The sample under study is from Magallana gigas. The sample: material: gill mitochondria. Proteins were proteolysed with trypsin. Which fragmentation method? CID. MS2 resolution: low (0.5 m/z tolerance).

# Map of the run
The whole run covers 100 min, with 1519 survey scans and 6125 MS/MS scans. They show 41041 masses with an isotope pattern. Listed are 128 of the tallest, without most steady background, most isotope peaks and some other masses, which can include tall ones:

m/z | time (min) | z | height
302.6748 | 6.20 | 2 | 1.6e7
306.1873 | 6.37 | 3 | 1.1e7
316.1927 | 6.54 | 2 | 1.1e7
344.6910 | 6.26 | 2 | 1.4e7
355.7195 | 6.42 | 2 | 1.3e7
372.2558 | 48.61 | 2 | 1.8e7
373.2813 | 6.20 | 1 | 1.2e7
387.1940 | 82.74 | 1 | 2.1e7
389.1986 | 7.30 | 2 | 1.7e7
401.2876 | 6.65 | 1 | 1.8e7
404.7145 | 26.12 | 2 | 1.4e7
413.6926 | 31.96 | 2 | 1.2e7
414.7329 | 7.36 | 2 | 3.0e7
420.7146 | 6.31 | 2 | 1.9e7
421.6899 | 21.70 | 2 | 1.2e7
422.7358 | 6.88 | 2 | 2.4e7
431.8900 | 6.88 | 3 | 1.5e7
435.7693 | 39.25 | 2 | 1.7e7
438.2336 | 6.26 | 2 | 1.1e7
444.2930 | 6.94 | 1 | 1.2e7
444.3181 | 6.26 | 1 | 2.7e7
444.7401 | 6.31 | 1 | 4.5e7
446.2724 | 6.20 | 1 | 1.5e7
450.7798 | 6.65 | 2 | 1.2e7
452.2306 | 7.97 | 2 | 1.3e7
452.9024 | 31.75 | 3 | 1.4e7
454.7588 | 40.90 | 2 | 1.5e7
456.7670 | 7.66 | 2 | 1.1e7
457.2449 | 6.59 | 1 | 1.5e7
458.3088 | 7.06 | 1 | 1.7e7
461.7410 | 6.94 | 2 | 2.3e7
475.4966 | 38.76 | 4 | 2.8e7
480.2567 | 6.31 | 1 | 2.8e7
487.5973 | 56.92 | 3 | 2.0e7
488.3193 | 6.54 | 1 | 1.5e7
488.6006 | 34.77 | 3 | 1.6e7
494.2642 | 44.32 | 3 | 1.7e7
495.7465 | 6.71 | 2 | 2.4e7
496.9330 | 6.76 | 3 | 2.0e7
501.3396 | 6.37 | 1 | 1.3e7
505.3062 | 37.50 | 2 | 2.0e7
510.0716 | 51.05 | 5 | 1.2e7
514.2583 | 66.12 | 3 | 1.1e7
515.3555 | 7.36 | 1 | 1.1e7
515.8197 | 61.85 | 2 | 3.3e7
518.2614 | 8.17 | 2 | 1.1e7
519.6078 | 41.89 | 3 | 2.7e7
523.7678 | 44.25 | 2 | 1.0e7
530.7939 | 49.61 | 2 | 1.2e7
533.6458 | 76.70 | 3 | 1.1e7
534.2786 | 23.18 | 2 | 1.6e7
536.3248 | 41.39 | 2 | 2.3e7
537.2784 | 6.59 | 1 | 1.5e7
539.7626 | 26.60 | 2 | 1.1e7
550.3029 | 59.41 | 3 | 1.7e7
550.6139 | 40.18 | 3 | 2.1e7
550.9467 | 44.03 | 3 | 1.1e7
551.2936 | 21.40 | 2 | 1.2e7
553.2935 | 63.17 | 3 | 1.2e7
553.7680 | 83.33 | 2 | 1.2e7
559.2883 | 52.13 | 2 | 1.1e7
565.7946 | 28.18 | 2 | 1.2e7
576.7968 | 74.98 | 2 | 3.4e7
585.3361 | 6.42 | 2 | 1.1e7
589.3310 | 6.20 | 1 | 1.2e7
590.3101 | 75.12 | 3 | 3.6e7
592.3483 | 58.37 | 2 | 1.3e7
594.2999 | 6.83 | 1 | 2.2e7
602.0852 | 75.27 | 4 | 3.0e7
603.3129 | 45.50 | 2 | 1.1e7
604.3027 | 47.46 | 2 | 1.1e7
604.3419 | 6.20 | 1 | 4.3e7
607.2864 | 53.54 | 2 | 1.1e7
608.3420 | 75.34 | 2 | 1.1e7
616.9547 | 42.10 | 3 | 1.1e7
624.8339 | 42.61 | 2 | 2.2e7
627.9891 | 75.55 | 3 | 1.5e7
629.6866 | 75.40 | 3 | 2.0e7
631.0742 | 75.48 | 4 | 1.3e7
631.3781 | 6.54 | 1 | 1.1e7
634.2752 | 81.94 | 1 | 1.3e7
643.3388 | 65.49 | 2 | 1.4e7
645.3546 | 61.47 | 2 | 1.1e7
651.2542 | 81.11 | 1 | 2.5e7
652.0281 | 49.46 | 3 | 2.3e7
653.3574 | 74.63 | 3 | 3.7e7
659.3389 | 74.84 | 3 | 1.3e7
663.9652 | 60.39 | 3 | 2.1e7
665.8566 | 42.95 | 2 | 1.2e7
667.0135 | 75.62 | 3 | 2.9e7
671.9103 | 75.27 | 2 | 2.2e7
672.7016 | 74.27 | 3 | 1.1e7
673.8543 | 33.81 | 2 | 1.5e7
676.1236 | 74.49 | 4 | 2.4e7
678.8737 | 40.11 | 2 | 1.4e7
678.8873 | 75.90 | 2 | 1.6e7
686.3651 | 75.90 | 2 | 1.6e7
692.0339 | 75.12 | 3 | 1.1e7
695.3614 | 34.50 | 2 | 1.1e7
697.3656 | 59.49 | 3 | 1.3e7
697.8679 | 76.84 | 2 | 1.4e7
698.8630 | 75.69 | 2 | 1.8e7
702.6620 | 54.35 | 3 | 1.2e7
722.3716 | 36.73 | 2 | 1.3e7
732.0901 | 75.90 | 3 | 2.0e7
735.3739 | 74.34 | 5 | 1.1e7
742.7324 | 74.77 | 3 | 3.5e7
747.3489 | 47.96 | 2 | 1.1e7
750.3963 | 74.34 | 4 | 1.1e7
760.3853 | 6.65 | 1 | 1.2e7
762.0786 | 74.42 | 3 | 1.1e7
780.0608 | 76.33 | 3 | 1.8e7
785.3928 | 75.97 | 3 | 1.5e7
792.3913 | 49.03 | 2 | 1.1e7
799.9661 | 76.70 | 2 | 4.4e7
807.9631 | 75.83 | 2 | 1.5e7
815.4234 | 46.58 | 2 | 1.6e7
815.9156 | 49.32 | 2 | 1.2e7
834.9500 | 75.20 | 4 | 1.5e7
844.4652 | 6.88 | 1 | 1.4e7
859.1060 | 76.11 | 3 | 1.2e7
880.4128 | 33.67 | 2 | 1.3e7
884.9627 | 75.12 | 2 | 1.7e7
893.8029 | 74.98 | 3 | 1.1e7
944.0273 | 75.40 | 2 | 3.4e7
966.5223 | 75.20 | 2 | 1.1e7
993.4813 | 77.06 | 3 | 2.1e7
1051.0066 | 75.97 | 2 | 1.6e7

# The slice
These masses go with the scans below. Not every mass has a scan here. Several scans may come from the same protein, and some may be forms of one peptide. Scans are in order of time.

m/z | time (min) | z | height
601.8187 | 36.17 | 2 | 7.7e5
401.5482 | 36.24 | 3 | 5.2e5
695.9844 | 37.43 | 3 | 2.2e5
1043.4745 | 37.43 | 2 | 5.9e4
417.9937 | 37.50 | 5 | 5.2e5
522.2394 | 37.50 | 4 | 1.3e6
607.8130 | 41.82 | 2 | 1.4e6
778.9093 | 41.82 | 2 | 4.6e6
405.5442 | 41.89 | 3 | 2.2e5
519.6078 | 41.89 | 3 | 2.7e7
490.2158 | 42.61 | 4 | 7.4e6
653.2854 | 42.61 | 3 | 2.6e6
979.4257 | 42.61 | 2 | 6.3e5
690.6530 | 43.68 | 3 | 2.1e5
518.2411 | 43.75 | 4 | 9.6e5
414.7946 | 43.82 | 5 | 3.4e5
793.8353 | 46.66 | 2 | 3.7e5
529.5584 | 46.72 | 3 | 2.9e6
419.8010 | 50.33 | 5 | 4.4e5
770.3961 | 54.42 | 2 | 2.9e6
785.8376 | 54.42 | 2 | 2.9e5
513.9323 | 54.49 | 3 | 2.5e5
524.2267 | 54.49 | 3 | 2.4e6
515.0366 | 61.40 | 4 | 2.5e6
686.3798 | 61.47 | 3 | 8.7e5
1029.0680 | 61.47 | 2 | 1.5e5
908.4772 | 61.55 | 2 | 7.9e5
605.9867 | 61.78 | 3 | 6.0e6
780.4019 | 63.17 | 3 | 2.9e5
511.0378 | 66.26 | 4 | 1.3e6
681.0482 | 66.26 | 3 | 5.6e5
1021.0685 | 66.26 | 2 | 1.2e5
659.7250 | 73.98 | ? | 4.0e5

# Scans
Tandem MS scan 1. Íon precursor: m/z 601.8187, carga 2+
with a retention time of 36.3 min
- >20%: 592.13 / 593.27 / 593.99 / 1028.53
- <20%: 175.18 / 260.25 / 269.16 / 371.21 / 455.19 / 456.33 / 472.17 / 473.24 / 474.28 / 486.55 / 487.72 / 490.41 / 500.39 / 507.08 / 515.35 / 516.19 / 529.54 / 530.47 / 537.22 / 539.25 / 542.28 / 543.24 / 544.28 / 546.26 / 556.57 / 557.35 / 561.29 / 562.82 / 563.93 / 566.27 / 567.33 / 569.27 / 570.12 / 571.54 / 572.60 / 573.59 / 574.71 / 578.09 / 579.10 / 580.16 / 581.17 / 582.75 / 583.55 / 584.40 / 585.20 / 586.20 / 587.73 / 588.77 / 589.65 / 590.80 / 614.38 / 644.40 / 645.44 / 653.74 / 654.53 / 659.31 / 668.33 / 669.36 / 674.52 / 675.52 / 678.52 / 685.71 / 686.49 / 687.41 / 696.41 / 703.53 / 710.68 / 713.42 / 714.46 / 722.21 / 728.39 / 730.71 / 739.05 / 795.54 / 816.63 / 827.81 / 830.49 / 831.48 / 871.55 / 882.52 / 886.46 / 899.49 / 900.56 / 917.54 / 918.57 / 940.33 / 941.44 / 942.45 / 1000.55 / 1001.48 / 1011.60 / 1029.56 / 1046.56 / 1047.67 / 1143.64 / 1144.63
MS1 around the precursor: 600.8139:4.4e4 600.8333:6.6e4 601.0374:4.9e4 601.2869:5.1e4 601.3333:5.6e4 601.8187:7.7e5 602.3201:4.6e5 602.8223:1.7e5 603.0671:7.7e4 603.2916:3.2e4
Peptide candidates: {"RETINVWER": "99%"}
Identified fragments: y1 = 175.18; y3 = 490.41; y7 = 917.54; y8 = 1046.56; b4 = 500.39; b5 = 614.38; b6 = 713.42; b7 = 899.49; b8 = 1028.53; y3-NH3 = 473.24; b2-NH3 = 269.16; b6-NH3 = 696.41; b7-NH3 = 882.52; b8-NH3 = 1011.60; prec-H2O++ = 593.27; b6 isotope = 714.46; y7 isotope = 918.57; y8 isotope = 1047.67

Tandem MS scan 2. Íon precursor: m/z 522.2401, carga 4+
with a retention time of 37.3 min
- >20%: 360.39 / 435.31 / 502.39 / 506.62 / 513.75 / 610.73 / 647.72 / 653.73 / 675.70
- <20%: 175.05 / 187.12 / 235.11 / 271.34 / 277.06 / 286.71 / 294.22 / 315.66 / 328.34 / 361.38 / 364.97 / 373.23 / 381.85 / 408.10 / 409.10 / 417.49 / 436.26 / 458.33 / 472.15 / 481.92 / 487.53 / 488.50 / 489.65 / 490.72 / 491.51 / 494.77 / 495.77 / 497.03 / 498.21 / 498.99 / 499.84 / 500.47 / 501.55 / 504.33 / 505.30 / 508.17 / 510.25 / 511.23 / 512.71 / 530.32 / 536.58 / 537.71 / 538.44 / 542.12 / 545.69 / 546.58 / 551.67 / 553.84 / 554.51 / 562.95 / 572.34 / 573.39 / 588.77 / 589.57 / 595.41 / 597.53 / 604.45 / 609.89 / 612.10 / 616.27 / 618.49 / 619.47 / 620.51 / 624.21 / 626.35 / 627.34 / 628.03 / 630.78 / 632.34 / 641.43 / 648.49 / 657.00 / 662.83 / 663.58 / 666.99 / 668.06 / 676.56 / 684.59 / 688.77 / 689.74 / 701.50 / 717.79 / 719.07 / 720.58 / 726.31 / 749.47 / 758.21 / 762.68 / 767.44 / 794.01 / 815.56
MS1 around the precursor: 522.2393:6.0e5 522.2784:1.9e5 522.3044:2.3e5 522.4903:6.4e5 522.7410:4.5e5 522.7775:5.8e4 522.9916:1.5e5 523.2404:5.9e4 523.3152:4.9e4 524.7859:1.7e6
Peptide candidates: {"KEGGKFDAEEFEM[+15.9949]HPYR": "99%"}
Identified fragments: y3 = 435.31; y4 = 572.34; y5++ = 360.39; y7++ = 498.21; y8++ = 562.95; y10++ = 662.83; y16+++ = 653.73; b12++ = 684.59; y15+++ or b11-H2O++ = 610.73; y3 isotope = 436.26; y4 isotope = 573.39

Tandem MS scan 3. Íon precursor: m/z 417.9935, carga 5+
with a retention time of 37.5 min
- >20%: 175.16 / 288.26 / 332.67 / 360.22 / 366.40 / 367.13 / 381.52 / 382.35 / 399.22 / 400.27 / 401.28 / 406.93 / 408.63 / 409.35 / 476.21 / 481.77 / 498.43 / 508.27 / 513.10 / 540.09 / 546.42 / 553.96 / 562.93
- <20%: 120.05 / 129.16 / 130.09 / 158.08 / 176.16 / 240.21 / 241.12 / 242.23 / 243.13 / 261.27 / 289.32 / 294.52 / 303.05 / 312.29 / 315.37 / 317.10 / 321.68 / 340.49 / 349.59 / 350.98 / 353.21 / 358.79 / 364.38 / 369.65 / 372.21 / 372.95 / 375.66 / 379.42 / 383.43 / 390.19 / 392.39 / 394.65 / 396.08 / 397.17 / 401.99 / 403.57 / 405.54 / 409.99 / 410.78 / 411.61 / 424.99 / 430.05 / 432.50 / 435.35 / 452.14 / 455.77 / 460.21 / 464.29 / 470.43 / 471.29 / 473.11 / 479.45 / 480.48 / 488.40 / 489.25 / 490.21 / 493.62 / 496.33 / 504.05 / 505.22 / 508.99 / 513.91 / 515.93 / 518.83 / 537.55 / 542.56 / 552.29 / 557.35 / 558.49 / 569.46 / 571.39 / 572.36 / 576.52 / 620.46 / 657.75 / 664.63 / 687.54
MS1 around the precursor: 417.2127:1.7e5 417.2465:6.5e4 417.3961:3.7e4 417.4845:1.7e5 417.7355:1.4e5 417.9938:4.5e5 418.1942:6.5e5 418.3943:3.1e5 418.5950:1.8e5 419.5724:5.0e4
The same neutral mass as scan 2, at another charge and at about the same time. Shared peaks include scan 2's y3, y7++ and y8++.
Peptide candidates: {"KEGGKFDAEEFEM[+15.9949]HPYR": "98%"}
Identified fragments: y1 = 175.16; y3 = 435.35; y7++ = 498.43; y8++ = 562.93; b4 = 372.21; b9++ = 481.77; b10++ = 546.42; imm. F = 120.05

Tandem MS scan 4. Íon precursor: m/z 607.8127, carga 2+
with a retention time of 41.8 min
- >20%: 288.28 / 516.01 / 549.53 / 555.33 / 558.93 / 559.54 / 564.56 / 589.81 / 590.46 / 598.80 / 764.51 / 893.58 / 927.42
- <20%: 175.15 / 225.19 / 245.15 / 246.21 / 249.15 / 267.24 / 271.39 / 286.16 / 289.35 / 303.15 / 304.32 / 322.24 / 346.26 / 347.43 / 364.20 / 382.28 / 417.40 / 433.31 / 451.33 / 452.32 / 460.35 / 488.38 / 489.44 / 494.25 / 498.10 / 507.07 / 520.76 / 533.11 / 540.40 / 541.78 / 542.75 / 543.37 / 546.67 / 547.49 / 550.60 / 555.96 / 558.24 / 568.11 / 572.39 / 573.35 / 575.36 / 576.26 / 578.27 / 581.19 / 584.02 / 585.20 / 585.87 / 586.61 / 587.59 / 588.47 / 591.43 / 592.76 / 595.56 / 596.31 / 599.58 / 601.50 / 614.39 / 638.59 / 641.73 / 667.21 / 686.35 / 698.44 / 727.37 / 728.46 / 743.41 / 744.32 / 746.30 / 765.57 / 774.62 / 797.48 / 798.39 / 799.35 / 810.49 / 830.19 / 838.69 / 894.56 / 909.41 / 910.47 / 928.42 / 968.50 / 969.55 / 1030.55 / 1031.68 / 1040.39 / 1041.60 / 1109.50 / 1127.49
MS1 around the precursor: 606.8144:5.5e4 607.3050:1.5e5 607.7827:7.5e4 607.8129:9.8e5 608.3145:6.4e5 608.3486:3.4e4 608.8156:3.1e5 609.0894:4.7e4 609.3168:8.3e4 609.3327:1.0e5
Peptide candidates: {"PSHEYIAELR": "99%"}
Identified fragments: y2 = 288.28; y3 = 417.40; y4 = 488.38; y5 = 601.50; y6 = 764.51; y7 = 893.58; y8 = 1030.55; y8++ = 516.01; y9++ = 559.54; b4 = 451.33; b6 = 727.37; b7 = 798.39; b8 = 927.42; b3-H2O = 304.32; b4-H2O = 433.31; b8-H2O = 909.41; prec-H2O++ = 598.80; b4 isotope = 452.32; y4 isotope = 489.44; b6 isotope = 728.46; y6 isotope = 765.57; b7 isotope = 799.35; y7 isotope = 894.56; b8-H2O isotope = 910.47; b8 isotope = 928.42; y8 isotope = 1031.68

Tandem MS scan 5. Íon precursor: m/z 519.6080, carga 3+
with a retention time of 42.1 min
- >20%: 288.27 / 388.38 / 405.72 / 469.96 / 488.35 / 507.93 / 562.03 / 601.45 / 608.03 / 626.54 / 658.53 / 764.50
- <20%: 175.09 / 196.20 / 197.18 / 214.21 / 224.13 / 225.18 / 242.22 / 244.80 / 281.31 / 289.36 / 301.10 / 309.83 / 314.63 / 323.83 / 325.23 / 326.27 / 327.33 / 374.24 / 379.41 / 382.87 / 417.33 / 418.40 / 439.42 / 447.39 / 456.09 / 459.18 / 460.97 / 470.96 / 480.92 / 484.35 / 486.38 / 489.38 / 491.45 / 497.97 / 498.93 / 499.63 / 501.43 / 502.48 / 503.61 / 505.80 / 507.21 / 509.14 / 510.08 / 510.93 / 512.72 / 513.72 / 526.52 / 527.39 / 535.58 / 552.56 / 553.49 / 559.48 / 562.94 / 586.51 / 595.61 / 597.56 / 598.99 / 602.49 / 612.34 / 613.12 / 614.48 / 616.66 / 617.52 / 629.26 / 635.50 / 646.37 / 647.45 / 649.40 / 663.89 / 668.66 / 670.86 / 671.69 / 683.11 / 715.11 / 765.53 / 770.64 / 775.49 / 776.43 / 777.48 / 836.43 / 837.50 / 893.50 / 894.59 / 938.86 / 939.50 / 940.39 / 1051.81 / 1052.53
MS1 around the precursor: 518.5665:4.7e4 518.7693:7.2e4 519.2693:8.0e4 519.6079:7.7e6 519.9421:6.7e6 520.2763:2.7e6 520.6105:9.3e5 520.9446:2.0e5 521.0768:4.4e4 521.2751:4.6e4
Relative to scan 4, the neutral mass is about 342.19 Da heavier. Shared peaks include scan 4's y2, y3, y4, y5, y6, y7 and y9++.
Peptide candidates: {"QLTPSHEYIAELR": "99%"}
Identified fragments: y2 = 288.27; y3 = 417.33; y4 = 488.35; y5 = 601.45; y6 = 764.50; y7 = 893.50; y7++ = 447.39; y9++ = 559.48; y10++ = 608.03; y10+++ = 405.72; y11++ = 658.53; y12++ = 715.11; b11++ = 635.50; b3-H2O = 325.23; b3-NH3 = 326.27; b6-H2O = 646.37; b6-H2O++ = 323.83; b7-H2O++ = 388.38; b8-NH3 = 939.50; b8-H2O++ = 469.96; b9-NH3 = 1052.53; b9-H2O++ = 526.52; b10-H2O++ = 562.03; b11-H2O++ = 626.54; y3 isotope = 418.40; y4 isotope = 489.38; y5 isotope = 602.49; b6-H2O isotope = 647.45; y6 isotope = 765.53; y7 isotope = 894.59; b8-NH3 isotope = 940.39

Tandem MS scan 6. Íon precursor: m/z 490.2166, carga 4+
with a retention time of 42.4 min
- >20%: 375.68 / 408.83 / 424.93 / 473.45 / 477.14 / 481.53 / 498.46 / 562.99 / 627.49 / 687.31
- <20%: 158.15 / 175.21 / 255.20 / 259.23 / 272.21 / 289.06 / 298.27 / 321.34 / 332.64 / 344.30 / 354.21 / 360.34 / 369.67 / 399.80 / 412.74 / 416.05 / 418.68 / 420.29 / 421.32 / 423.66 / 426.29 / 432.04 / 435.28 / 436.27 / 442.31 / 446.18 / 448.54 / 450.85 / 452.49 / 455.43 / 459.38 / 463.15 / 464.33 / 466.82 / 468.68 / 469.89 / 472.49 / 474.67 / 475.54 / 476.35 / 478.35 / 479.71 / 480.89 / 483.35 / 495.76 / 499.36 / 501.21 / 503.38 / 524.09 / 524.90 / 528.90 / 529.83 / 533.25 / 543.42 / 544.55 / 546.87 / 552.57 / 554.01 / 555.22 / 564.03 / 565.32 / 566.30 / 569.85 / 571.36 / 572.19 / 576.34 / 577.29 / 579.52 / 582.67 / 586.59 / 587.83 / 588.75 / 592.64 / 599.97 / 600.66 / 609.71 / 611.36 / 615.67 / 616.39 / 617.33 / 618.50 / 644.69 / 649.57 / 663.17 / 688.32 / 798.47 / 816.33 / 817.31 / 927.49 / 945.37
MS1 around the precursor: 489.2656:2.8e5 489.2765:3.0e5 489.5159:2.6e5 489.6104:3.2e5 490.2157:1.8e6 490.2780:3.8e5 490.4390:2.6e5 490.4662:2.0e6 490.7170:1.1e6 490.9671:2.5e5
Against scan 3, the neutral mass is about 128.09 Da lighter. Shared peaks include that scan's y1, y3, y7++ and y8++.
Peptide candidates: {"EGGKFDAEEFEM[+15.9949]HPYR": "99%"}
Identified fragments: y1 = 175.21; y3 = 435.28; y6++ = 424.93; y7++ = 498.46; y8++ = 562.99; y8+++ = 375.68; y9++ = 627.49; y9+++ = 418.68; b4-H2O = 354.21; b6-H2O = 616.39; b7-H2O = 687.31; b8-H2O = 816.33; b8-H2O++ = 408.83; b9-H2O++ = 473.45; b8-H2O isotope = 817.31

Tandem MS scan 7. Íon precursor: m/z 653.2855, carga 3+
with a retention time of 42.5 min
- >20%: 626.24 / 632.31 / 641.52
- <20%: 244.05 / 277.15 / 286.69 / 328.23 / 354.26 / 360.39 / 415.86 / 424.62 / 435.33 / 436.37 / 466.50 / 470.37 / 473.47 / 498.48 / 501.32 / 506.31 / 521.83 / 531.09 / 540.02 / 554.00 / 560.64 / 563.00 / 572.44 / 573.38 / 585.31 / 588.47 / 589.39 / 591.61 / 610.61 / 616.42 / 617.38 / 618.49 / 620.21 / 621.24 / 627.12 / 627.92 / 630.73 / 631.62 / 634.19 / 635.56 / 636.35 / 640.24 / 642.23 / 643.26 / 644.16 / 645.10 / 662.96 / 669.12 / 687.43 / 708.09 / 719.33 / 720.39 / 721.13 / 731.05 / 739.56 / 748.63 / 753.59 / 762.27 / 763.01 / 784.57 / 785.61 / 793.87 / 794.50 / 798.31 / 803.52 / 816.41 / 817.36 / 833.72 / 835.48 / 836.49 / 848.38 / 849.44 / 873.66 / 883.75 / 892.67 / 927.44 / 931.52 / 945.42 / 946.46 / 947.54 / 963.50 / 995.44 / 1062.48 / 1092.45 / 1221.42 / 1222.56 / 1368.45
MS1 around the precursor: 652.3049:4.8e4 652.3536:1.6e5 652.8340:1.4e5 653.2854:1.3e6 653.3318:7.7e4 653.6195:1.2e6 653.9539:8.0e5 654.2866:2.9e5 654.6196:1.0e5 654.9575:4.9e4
The same neutral mass as scan 6, at another charge and at about the same time. Shared peaks include that scan's y3, y7++ and y8++.
Peptide candidates: {"EGGKFDAEEFEM[+15.9949]HPYR": "99%"}
Identified fragments: y3 = 435.33; y4 = 572.44; y5 = 719.33; y5++ = 360.39; y6 = 848.38; y7 = 995.44; y7++ = 498.48; y8++ = 563.00; y10++ = 662.96; y11++ = 720.39; y12++ = 793.87; y15+++ = 610.61; b6 = 634.19; b11++ = 620.21; b13++ = 762.27; b15++ = 892.67; b5-H2O = 501.32; b6-H2O = 616.42; b8-H2O = 816.41; b9-H2O = 945.42; b13-H2O++ = 753.59; y3 isotope = 436.37; y4 isotope = 573.38; b8-H2O isotope = 817.36; y6 isotope = 849.44

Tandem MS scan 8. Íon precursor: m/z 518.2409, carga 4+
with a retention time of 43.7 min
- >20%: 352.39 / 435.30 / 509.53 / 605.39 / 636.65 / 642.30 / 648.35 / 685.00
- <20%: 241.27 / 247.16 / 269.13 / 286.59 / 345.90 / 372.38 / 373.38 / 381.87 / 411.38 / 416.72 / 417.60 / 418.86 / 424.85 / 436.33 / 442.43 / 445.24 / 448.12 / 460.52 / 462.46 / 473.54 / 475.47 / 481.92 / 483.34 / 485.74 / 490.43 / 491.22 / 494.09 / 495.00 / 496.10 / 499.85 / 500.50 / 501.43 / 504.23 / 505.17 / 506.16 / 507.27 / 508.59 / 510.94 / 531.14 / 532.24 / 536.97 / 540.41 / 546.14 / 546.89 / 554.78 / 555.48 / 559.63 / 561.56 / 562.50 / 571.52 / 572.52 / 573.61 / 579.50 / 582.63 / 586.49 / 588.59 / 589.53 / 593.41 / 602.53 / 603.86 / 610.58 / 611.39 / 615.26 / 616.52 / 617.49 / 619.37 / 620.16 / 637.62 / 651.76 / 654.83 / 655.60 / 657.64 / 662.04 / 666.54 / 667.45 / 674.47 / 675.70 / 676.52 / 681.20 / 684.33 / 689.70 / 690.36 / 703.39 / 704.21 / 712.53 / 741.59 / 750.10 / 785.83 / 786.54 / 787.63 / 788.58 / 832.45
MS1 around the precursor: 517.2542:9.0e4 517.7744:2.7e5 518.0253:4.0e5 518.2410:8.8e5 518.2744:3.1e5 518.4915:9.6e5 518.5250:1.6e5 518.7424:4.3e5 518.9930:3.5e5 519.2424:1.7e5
Against scan 3, the neutral mass is about 16.00 Da lighter. The peaks in common include that scan's b4 and y3. Shifted by that mass, divided by the ion's charge: scan 3's y7++ to 490.43.
Peptide candidates: {"KEGGKFDAEEFEMHPYR": "99%"}
Identified fragments: y3 = 435.30; y4 = 572.52; y5++ = 352.39; y6 = 832.45; y7++ = 490.43; y10++ = 654.83; y11++ = 712.53; y15+++ = 605.39; y16+++ = 648.35; b4 = 372.38; b5 = 500.50; b12++ = 684.33; b13++ = 750.10; b5-NH3 = 483.34; b12-H2O++ = 675.70; y3 isotope = 436.33; y4 isotope = 573.61

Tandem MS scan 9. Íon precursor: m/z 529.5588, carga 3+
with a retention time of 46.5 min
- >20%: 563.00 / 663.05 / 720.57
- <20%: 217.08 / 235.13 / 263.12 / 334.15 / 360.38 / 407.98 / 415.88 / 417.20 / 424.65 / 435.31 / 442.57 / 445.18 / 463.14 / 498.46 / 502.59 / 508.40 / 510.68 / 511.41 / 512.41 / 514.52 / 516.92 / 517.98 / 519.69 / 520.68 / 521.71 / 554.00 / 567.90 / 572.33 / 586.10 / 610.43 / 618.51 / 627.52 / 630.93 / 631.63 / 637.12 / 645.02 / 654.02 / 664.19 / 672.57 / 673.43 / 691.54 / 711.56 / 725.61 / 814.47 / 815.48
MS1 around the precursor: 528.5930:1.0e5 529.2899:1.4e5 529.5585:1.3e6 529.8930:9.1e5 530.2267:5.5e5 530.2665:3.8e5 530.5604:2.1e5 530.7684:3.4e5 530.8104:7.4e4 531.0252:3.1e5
Compared with scan 7, the neutral mass is about 371.18 Da lighter. Shared peaks include that scan's y3, y7++, y8++, y10++ and y11++. Shifted by that mass: scan 7's b6 to 263.12 (b2 here).
Peptide candidates: {"FDAEEFEM[+15.9949]HPYR": "99%"}
Identified fragments: y3 = 435.31; y7++ = 498.46; y8++ = 563.00; y9++ = 627.52; y10++ = 663.05; y11++ = 720.57; b2 = 263.12; b3 = 334.15; b8++ = 508.40; y3-H2O = 417.20; b4-H2O = 445.18; a2 = 235.13

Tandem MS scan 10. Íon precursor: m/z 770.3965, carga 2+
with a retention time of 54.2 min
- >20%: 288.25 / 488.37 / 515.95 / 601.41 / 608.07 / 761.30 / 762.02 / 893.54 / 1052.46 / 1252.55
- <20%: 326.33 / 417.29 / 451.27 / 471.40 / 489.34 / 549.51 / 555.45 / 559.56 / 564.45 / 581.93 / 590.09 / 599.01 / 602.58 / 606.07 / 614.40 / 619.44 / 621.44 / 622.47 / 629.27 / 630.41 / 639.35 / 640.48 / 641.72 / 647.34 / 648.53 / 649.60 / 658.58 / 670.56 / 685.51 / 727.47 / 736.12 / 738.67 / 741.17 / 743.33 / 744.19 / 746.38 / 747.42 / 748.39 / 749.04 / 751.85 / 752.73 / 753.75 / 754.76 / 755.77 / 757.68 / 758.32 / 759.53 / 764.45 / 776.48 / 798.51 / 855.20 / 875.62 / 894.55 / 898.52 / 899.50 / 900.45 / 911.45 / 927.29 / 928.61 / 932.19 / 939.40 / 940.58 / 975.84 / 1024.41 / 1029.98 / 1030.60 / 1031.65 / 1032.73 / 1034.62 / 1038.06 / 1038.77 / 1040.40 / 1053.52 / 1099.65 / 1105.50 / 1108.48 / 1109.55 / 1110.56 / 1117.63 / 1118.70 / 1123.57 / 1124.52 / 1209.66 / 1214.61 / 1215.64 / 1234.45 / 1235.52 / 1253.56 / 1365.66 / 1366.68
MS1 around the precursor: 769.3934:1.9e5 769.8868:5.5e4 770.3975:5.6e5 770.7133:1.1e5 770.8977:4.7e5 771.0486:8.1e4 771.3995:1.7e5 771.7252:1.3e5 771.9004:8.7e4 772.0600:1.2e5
Relative to scan 5, the neutral mass is about 17.02 Da lighter. Recurring here: scan 5's y2, y3, y4, y5, y6, y7, y10++ and y11++.
Peptide candidates: {"[-17.0265]-QLTPSHEYIAELR": "99%"}
Identified fragments: y2 = 288.25; y3 = 417.29; y4 = 488.37; y5 = 601.41; y6 = 764.45; y7 = 893.54; y8 = 1030.60; y8++ = 515.95; y9 = 1117.63; y10 = 1214.61; y10++ = 608.07; y11++ = 658.58; b3 = 326.33; b6 = 647.34; b7 = 776.48; b8 = 939.40; b9 = 1052.46; b10 = 1123.57; b11 = 1252.55; b12 = 1365.66; y6-H2O = 746.38; y6-NH3 = 747.42; y9-H2O = 1099.65; y10-H2O++ = 599.01; b6-H2O = 629.27; b7-H2O = 758.32; b9-H2O = 1034.62; b10-H2O = 1105.50; a7 = 748.39; a8 = 911.45; prec-H2O++ = 761.30; y4 isotope = 489.34; y5 isotope = 602.58; b6 isotope = 648.53; y7 isotope = 894.55; b8 isotope = 940.58; y8 isotope = 1031.65; b9 isotope = 1053.52; y9 isotope = 1118.70; b10 isotope = 1124.52; y10 isotope = 1215.64; b11 isotope = 1253.56; b12 isotope = 1366.68

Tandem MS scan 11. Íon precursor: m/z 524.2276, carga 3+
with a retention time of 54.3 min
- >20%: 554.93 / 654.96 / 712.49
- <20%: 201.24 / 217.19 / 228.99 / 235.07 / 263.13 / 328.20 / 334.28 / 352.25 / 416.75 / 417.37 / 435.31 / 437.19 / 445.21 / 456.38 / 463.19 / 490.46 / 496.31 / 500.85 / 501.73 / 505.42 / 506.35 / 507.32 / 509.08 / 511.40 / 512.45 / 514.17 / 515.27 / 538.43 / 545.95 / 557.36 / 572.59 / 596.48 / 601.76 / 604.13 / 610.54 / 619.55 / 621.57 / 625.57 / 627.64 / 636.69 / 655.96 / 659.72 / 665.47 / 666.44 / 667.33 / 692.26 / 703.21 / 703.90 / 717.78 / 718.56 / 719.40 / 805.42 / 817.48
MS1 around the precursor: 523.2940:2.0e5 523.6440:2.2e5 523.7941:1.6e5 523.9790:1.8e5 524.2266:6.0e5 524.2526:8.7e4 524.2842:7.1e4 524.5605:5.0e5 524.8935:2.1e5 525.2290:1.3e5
Against scan 9, this peptide measures about 15.99 Da lighter. Shared peaks include that scan's b2 and y3. Moved by the same mass, divided by the ion's charge: that scan's y7++ to 490.46, y8++ to 554.93, y9++ to 619.55, y10++ to 654.96, y11++ to 712.49.
Peptide candidates: {"FDAEEFEMHPYR": "99%"}
Identified fragments: y3 = 435.31; y5++ = 352.25; y7++ = 490.46; y8++ = 554.93; y9++ = 619.55; y10++ = 654.96; y11++ = 712.49; b2 = 263.13; b4 = 463.19; y8-H2O++ = 545.95; b4-H2O = 445.21; a2 = 235.07

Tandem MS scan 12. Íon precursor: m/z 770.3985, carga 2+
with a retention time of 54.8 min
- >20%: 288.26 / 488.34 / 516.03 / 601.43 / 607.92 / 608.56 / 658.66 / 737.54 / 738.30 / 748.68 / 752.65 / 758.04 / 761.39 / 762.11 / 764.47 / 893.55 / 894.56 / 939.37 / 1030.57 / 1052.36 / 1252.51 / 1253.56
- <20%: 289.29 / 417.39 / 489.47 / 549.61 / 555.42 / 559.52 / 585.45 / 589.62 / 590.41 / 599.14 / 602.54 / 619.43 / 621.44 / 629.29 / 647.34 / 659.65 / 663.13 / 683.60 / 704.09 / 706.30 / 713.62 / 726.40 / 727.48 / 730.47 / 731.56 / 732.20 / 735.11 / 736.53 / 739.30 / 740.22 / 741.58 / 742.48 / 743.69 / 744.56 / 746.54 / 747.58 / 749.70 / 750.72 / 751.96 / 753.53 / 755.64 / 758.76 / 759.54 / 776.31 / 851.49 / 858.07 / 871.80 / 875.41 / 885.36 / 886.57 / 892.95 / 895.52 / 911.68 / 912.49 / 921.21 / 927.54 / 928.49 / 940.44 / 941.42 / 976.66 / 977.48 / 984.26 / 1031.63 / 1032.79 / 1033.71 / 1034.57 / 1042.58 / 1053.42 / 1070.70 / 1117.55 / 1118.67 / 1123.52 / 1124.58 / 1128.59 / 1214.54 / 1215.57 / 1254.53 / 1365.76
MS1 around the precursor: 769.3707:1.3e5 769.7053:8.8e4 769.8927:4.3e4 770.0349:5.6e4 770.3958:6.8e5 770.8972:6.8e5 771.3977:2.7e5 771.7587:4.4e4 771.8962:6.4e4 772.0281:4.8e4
Same precursor as scan 10. Shared peaks include that scan's y6, y7, y8, y8++, y9, y10, y10++ and y11++.
Peptide candidates: {"[-17.0265]-QLTPSHEYIAELR": "99%"}
Identified fragments: y2 = 288.26; y3 = 417.39; y4 = 488.34; y5 = 601.43; y6 = 764.47; y7 = 893.55; y8 = 1030.57; y8++ = 516.03; y9 = 1117.55; y9++ = 559.52; y10 = 1214.54; y10++ = 607.92; y11++ = 658.66; b6 = 647.34; b7 = 776.31; b8 = 939.37; b10 = 1123.52; b11 = 1252.51; b12 = 1365.76; y6-H2O = 746.54; y7-H2O = 875.41; b6-H2O = 629.29; prec-H2O++ = 761.39; y4 isotope = 489.47; y5 isotope = 602.54; y7 isotope = 894.56; b8 isotope = 940.44; y8 isotope = 1031.63; y9 isotope = 1118.67; b10 isotope = 1124.58; y10 isotope = 1215.57; b11 isotope = 1253.56

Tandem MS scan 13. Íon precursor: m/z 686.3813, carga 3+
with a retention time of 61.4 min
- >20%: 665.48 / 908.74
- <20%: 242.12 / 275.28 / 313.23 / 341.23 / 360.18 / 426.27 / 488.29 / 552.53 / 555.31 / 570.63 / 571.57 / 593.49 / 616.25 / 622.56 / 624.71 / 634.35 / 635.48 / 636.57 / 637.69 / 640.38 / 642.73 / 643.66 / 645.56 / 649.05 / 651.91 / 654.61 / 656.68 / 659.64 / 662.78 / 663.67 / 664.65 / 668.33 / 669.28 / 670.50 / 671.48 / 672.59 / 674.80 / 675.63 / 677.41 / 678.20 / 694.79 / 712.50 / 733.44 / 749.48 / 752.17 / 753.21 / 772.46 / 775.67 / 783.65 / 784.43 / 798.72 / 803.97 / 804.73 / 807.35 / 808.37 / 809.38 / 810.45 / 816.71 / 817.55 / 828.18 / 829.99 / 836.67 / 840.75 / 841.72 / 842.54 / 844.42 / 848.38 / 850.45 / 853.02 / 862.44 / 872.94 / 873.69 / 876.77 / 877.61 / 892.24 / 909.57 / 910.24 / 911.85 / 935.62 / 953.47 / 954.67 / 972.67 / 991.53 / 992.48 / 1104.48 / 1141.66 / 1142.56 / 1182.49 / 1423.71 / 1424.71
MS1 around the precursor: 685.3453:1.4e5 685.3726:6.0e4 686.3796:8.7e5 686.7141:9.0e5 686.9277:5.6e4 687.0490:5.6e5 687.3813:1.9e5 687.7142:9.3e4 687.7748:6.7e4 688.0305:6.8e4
Peptide candidates: {"LKAIEDLGLLEEVPM[+15.9949]DKK": "99%"}
Identified fragments: y5 = 634.35; y6 = 733.44; y7 = 862.44; y8 = 991.53; y14++ = 816.71; y15++ = 872.94; y16++ = 908.74; y17+++ = 649.05; b2 = 242.12; b9 = 953.47; b12++ = 662.78; b16++ = 892.24; y5 isotope = 635.48; y8 isotope = 992.48

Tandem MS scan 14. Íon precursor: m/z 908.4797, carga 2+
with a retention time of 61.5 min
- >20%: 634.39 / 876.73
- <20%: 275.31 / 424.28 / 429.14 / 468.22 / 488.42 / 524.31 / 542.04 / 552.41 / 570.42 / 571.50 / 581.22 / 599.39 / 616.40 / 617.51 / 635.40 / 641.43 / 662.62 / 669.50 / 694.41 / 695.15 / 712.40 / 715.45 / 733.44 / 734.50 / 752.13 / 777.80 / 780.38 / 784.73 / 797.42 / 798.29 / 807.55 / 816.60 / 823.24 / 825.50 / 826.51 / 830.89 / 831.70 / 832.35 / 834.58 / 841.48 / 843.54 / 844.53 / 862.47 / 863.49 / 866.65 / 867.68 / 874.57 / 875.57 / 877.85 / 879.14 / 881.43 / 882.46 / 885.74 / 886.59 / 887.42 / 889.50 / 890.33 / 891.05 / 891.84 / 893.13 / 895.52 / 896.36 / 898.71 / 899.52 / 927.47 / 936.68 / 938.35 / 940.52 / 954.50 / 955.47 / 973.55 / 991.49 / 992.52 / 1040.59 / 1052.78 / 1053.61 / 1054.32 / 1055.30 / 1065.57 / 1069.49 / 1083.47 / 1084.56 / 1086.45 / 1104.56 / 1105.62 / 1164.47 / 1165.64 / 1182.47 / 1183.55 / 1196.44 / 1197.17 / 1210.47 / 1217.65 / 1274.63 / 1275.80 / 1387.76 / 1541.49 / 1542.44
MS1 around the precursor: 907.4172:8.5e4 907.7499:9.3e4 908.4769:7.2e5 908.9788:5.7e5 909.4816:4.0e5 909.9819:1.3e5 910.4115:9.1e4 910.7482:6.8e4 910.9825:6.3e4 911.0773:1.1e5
Compared with scan 13, this peptide measures about 241.18 Da lighter. The peaks in common include that scan's y5, y6, y7, y8 and y14++. Moved by the same mass: that scan's b9 to 712.40 (b7 here).
Peptide candidates: {"AIEDLGLLEEVPM[+15.9949]DKK": "99%"}
Identified fragments: y2 = 275.31; y5 = 634.39; y6 = 733.44; y7 = 862.47; y8 = 991.49; y9 = 1104.56; y10 = 1217.65; y11 = 1274.63; y14++ = 816.60; b6 = 599.39; b7 = 712.40; b8 = 825.50; b9 = 954.50; b10 = 1083.47; b11 = 1182.47; y5-H2O = 616.40; y8-H2O = 973.55; b6-H2O = 581.22; b7-H2O = 694.41; b10-H2O = 1065.57; y5-H2O isotope = 617.51; y5 isotope = 635.40; y6 isotope = 734.50; b8 isotope = 826.51; y7 isotope = 863.49; b9 isotope = 955.47; y8 isotope = 992.52; b10 isotope = 1084.56; y9 isotope = 1105.62; b11 isotope = 1183.55; y11 isotope = 1275.80

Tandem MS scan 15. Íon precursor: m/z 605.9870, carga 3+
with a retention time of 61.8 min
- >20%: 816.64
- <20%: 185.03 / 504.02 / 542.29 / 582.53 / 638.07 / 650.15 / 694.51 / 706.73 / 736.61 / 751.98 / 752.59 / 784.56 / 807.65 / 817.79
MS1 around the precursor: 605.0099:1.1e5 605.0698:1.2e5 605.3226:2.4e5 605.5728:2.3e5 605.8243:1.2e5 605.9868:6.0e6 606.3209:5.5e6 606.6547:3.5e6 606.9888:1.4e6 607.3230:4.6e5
Peptide candidates: {"AIEDLGLLEEVPM[+15.9949]DKK": "90%"}
Identified fragments: y11++ = 638.07; y13++ = 751.98; y14++ = 816.64; b5 = 542.29

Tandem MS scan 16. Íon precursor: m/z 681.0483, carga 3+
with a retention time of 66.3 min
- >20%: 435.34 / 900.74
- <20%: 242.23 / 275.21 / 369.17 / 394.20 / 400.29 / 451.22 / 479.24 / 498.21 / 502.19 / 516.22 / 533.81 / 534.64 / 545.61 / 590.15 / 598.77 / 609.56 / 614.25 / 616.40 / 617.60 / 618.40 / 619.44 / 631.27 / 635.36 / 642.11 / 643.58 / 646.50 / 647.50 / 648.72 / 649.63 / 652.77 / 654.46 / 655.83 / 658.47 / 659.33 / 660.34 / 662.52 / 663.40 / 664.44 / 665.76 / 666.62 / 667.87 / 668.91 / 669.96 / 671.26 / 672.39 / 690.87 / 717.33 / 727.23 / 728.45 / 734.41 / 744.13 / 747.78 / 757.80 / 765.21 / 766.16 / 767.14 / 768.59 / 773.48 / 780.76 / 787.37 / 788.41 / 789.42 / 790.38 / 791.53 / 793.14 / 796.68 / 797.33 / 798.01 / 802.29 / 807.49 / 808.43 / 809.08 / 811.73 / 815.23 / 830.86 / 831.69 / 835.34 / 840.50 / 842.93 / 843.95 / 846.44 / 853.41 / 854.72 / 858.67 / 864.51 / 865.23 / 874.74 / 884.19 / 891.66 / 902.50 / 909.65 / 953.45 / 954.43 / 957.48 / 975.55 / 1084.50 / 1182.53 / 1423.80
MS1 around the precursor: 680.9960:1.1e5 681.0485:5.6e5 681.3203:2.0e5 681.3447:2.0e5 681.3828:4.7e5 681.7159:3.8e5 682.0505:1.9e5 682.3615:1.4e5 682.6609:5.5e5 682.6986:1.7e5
Relative to scan 13, the neutral mass is about 16.00 Da lighter. Shared peaks include scan 13's b9. Moved by the same mass, divided by the ion's charge: that scan's y5 to 618.40, y6 to 717.33, y7 to 846.44, y8 to 975.55, y14++ to 808.43.
Peptide candidates: {"LKAIEDLGLLEEVPMDKK": "99%"}
Identified fragments: y2 = 275.21; y5 = 618.40; y6 = 717.33; y7 = 846.44; y8 = 975.55; y14++ = 808.43; y15++ = 865.23; y16++ = 900.74; y17+++ = 643.58; b8 = 840.50; b9 = 953.45; b13 = 1423.80; y5 isotope = 619.44; b9 isotope = 954.43

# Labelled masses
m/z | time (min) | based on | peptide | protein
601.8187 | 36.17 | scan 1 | RETINVWER | Saccharopine dehydrogenase (NAD(+), L-glutamate-forming) (A0A8W8LL21)
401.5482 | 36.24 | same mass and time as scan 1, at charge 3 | RETINVWER | Saccharopine dehydrogenase (NAD(+), L-glutamate-forming) (A0A8W8LL21)
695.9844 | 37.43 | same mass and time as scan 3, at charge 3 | KEGGKFDAEEFEM[+15.9949]HPYR | a variant or close relative of Saccharopine dehydrogenase (NAD(+), L-glutamate-forming) (A0A8W8LL21)
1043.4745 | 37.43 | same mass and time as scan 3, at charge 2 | KEGGKFDAEEFEM[+15.9949]HPYR | a variant or close relative of Saccharopine dehydrogenase (NAD(+), L-glutamate-forming) (A0A8W8LL21)
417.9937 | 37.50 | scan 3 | KEGGKFDAEEFEM[+15.9949]HPYR | a variant or close relative of Saccharopine dehydrogenase (NAD(+), L-glutamate-forming) (A0A8W8LL21)
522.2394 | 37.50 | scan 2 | KEGGKFDAEEFEM[+15.9949]HPYR | a variant or close relative of Saccharopine dehydrogenase (NAD(+), L-glutamate-forming) (A0A8W8LL21)
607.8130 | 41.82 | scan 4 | PSHEYIAELR | a variant or close relative of Saccharopine dehydrogenase (NAD(+), L-glutamate-forming) (A0A8W8LL21)
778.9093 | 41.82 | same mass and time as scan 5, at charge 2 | QLTPSHEYIAELR | a variant or close relative of Saccharopine dehydrogenase (NAD(+), L-glutamate-forming) (A0A8W8LL21)
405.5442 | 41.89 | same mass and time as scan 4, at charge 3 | PSHEYIAELR | a variant or close relative of Saccharopine dehydrogenase (NAD(+), L-glutamate-forming) (A0A8W8LL21)
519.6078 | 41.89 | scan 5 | QLTPSHEYIAELR | a variant or close relative of Saccharopine dehydrogenase (NAD(+), L-glutamate-forming) (A0A8W8LL21)
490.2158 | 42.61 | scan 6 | EGGKFDAEEFEM[+15.9949]HPYR | a variant or close relative of Saccharopine dehydrogenase (NAD(+), L-glutamate-forming) (A0A8W8LL21)
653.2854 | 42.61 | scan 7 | EGGKFDAEEFEM[+15.9949]HPYR | a variant or close relative of Saccharopine dehydrogenase (NAD(+), L-glutamate-forming) (A0A8W8LL21)
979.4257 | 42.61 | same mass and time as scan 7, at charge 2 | EGGKFDAEEFEM[+15.9949]HPYR | a variant or close relative of Saccharopine dehydrogenase (NAD(+), L-glutamate-forming) (A0A8W8LL21)
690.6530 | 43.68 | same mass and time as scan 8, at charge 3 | KEGGKFDAEEFEMHPYR | a variant or close relative of Saccharopine dehydrogenase (NAD(+), L-glutamate-forming) (A0A8W8LL21)
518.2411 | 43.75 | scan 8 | KEGGKFDAEEFEMHPYR | a variant or close relative of Saccharopine dehydrogenase (NAD(+), L-glutamate-forming) (A0A8W8LL21)
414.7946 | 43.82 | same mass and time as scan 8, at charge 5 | KEGGKFDAEEFEMHPYR | a variant or close relative of Saccharopine dehydrogenase (NAD(+), L-glutamate-forming) (A0A8W8LL21)
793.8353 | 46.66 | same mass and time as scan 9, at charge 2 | FDAEEFEM[+15.9949]HPYR | a variant or close relative of Saccharopine dehydrogenase (NAD(+), L-glutamate-forming) (A0A8W8LL21)
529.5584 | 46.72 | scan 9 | FDAEEFEM[+15.9949]HPYR | a variant or close relative of Saccharopine dehydrogenase (NAD(+), L-glutamate-forming) (A0A8W8LL21)
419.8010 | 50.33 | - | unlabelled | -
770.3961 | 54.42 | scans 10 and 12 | [-17.0265]-QLTPSHEYIAELR | a variant or close relative of Saccharopine dehydrogenase (NAD(+), L-glutamate-forming) (A0A8W8LL21)
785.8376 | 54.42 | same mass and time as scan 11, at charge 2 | FDAEEFEMHPYR | a variant or close relative of Saccharopine dehydrogenase (NAD(+), L-glutamate-forming) (A0A8W8LL21)
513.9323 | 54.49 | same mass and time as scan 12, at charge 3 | [-17.0265]-QLTPSHEYIAELR | a variant or close relative of Saccharopine dehydrogenase (NAD(+), L-glutamate-forming) (A0A8W8LL21)
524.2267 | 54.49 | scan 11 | FDAEEFEMHPYR | a variant or close relative of Saccharopine dehydrogenase (NAD(+), L-glutamate-forming) (A0A8W8LL21)
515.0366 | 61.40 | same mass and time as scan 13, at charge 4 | LKAIEDLGLLEEVPM[+15.9949]DKK | a variant or close relative of Saccharopine dehydrogenase (NAD(+), L-glutamate-forming) (A0A8W8LL21)
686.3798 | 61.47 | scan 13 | LKAIEDLGLLEEVPM[+15.9949]DKK | a variant or close relative of Saccharopine dehydrogenase (NAD(+), L-glutamate-forming) (A0A8W8LL21)
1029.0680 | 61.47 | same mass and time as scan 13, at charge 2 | LKAIEDLGLLEEVPM[+15.9949]DKK | a variant or close relative of Saccharopine dehydrogenase (NAD(+), L-glutamate-forming) (A0A8W8LL21)
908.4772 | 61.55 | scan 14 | AIEDLGLLEEVPM[+15.9949]DKK | a variant or close relative of Saccharopine dehydrogenase (NAD(+), L-glutamate-forming) (A0A8W8LL21)
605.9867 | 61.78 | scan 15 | AIEDLGLLEEVPM[+15.9949]DKK | a variant or close relative of Saccharopine dehydrogenase (NAD(+), L-glutamate-forming) (A0A8W8LL21)
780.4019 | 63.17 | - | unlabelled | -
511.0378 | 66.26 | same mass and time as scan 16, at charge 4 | LKAIEDLGLLEEVPMDKK | a variant or close relative of Saccharopine dehydrogenase (NAD(+), L-glutamate-forming) (A0A8W8LL21)
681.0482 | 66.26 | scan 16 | LKAIEDLGLLEEVPMDKK | a variant or close relative of Saccharopine dehydrogenase (NAD(+), L-glutamate-forming) (A0A8W8LL21)
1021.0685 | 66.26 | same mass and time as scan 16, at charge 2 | LKAIEDLGLLEEVPMDKK | a variant or close relative of Saccharopine dehydrogenase (NAD(+), L-glutamate-forming) (A0A8W8LL21)
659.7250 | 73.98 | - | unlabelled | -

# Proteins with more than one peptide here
- Scans 1, 2, 3, 4, 5, 6, 7, 8, 9, 10, 11, 12, 13, 14, 15 and 16: 8 peptides of Saccharopine dehydrogenase (NAD(+), L-glutamate-forming) (A0A8W8LL21, Magallana gigas) or of its close relatives.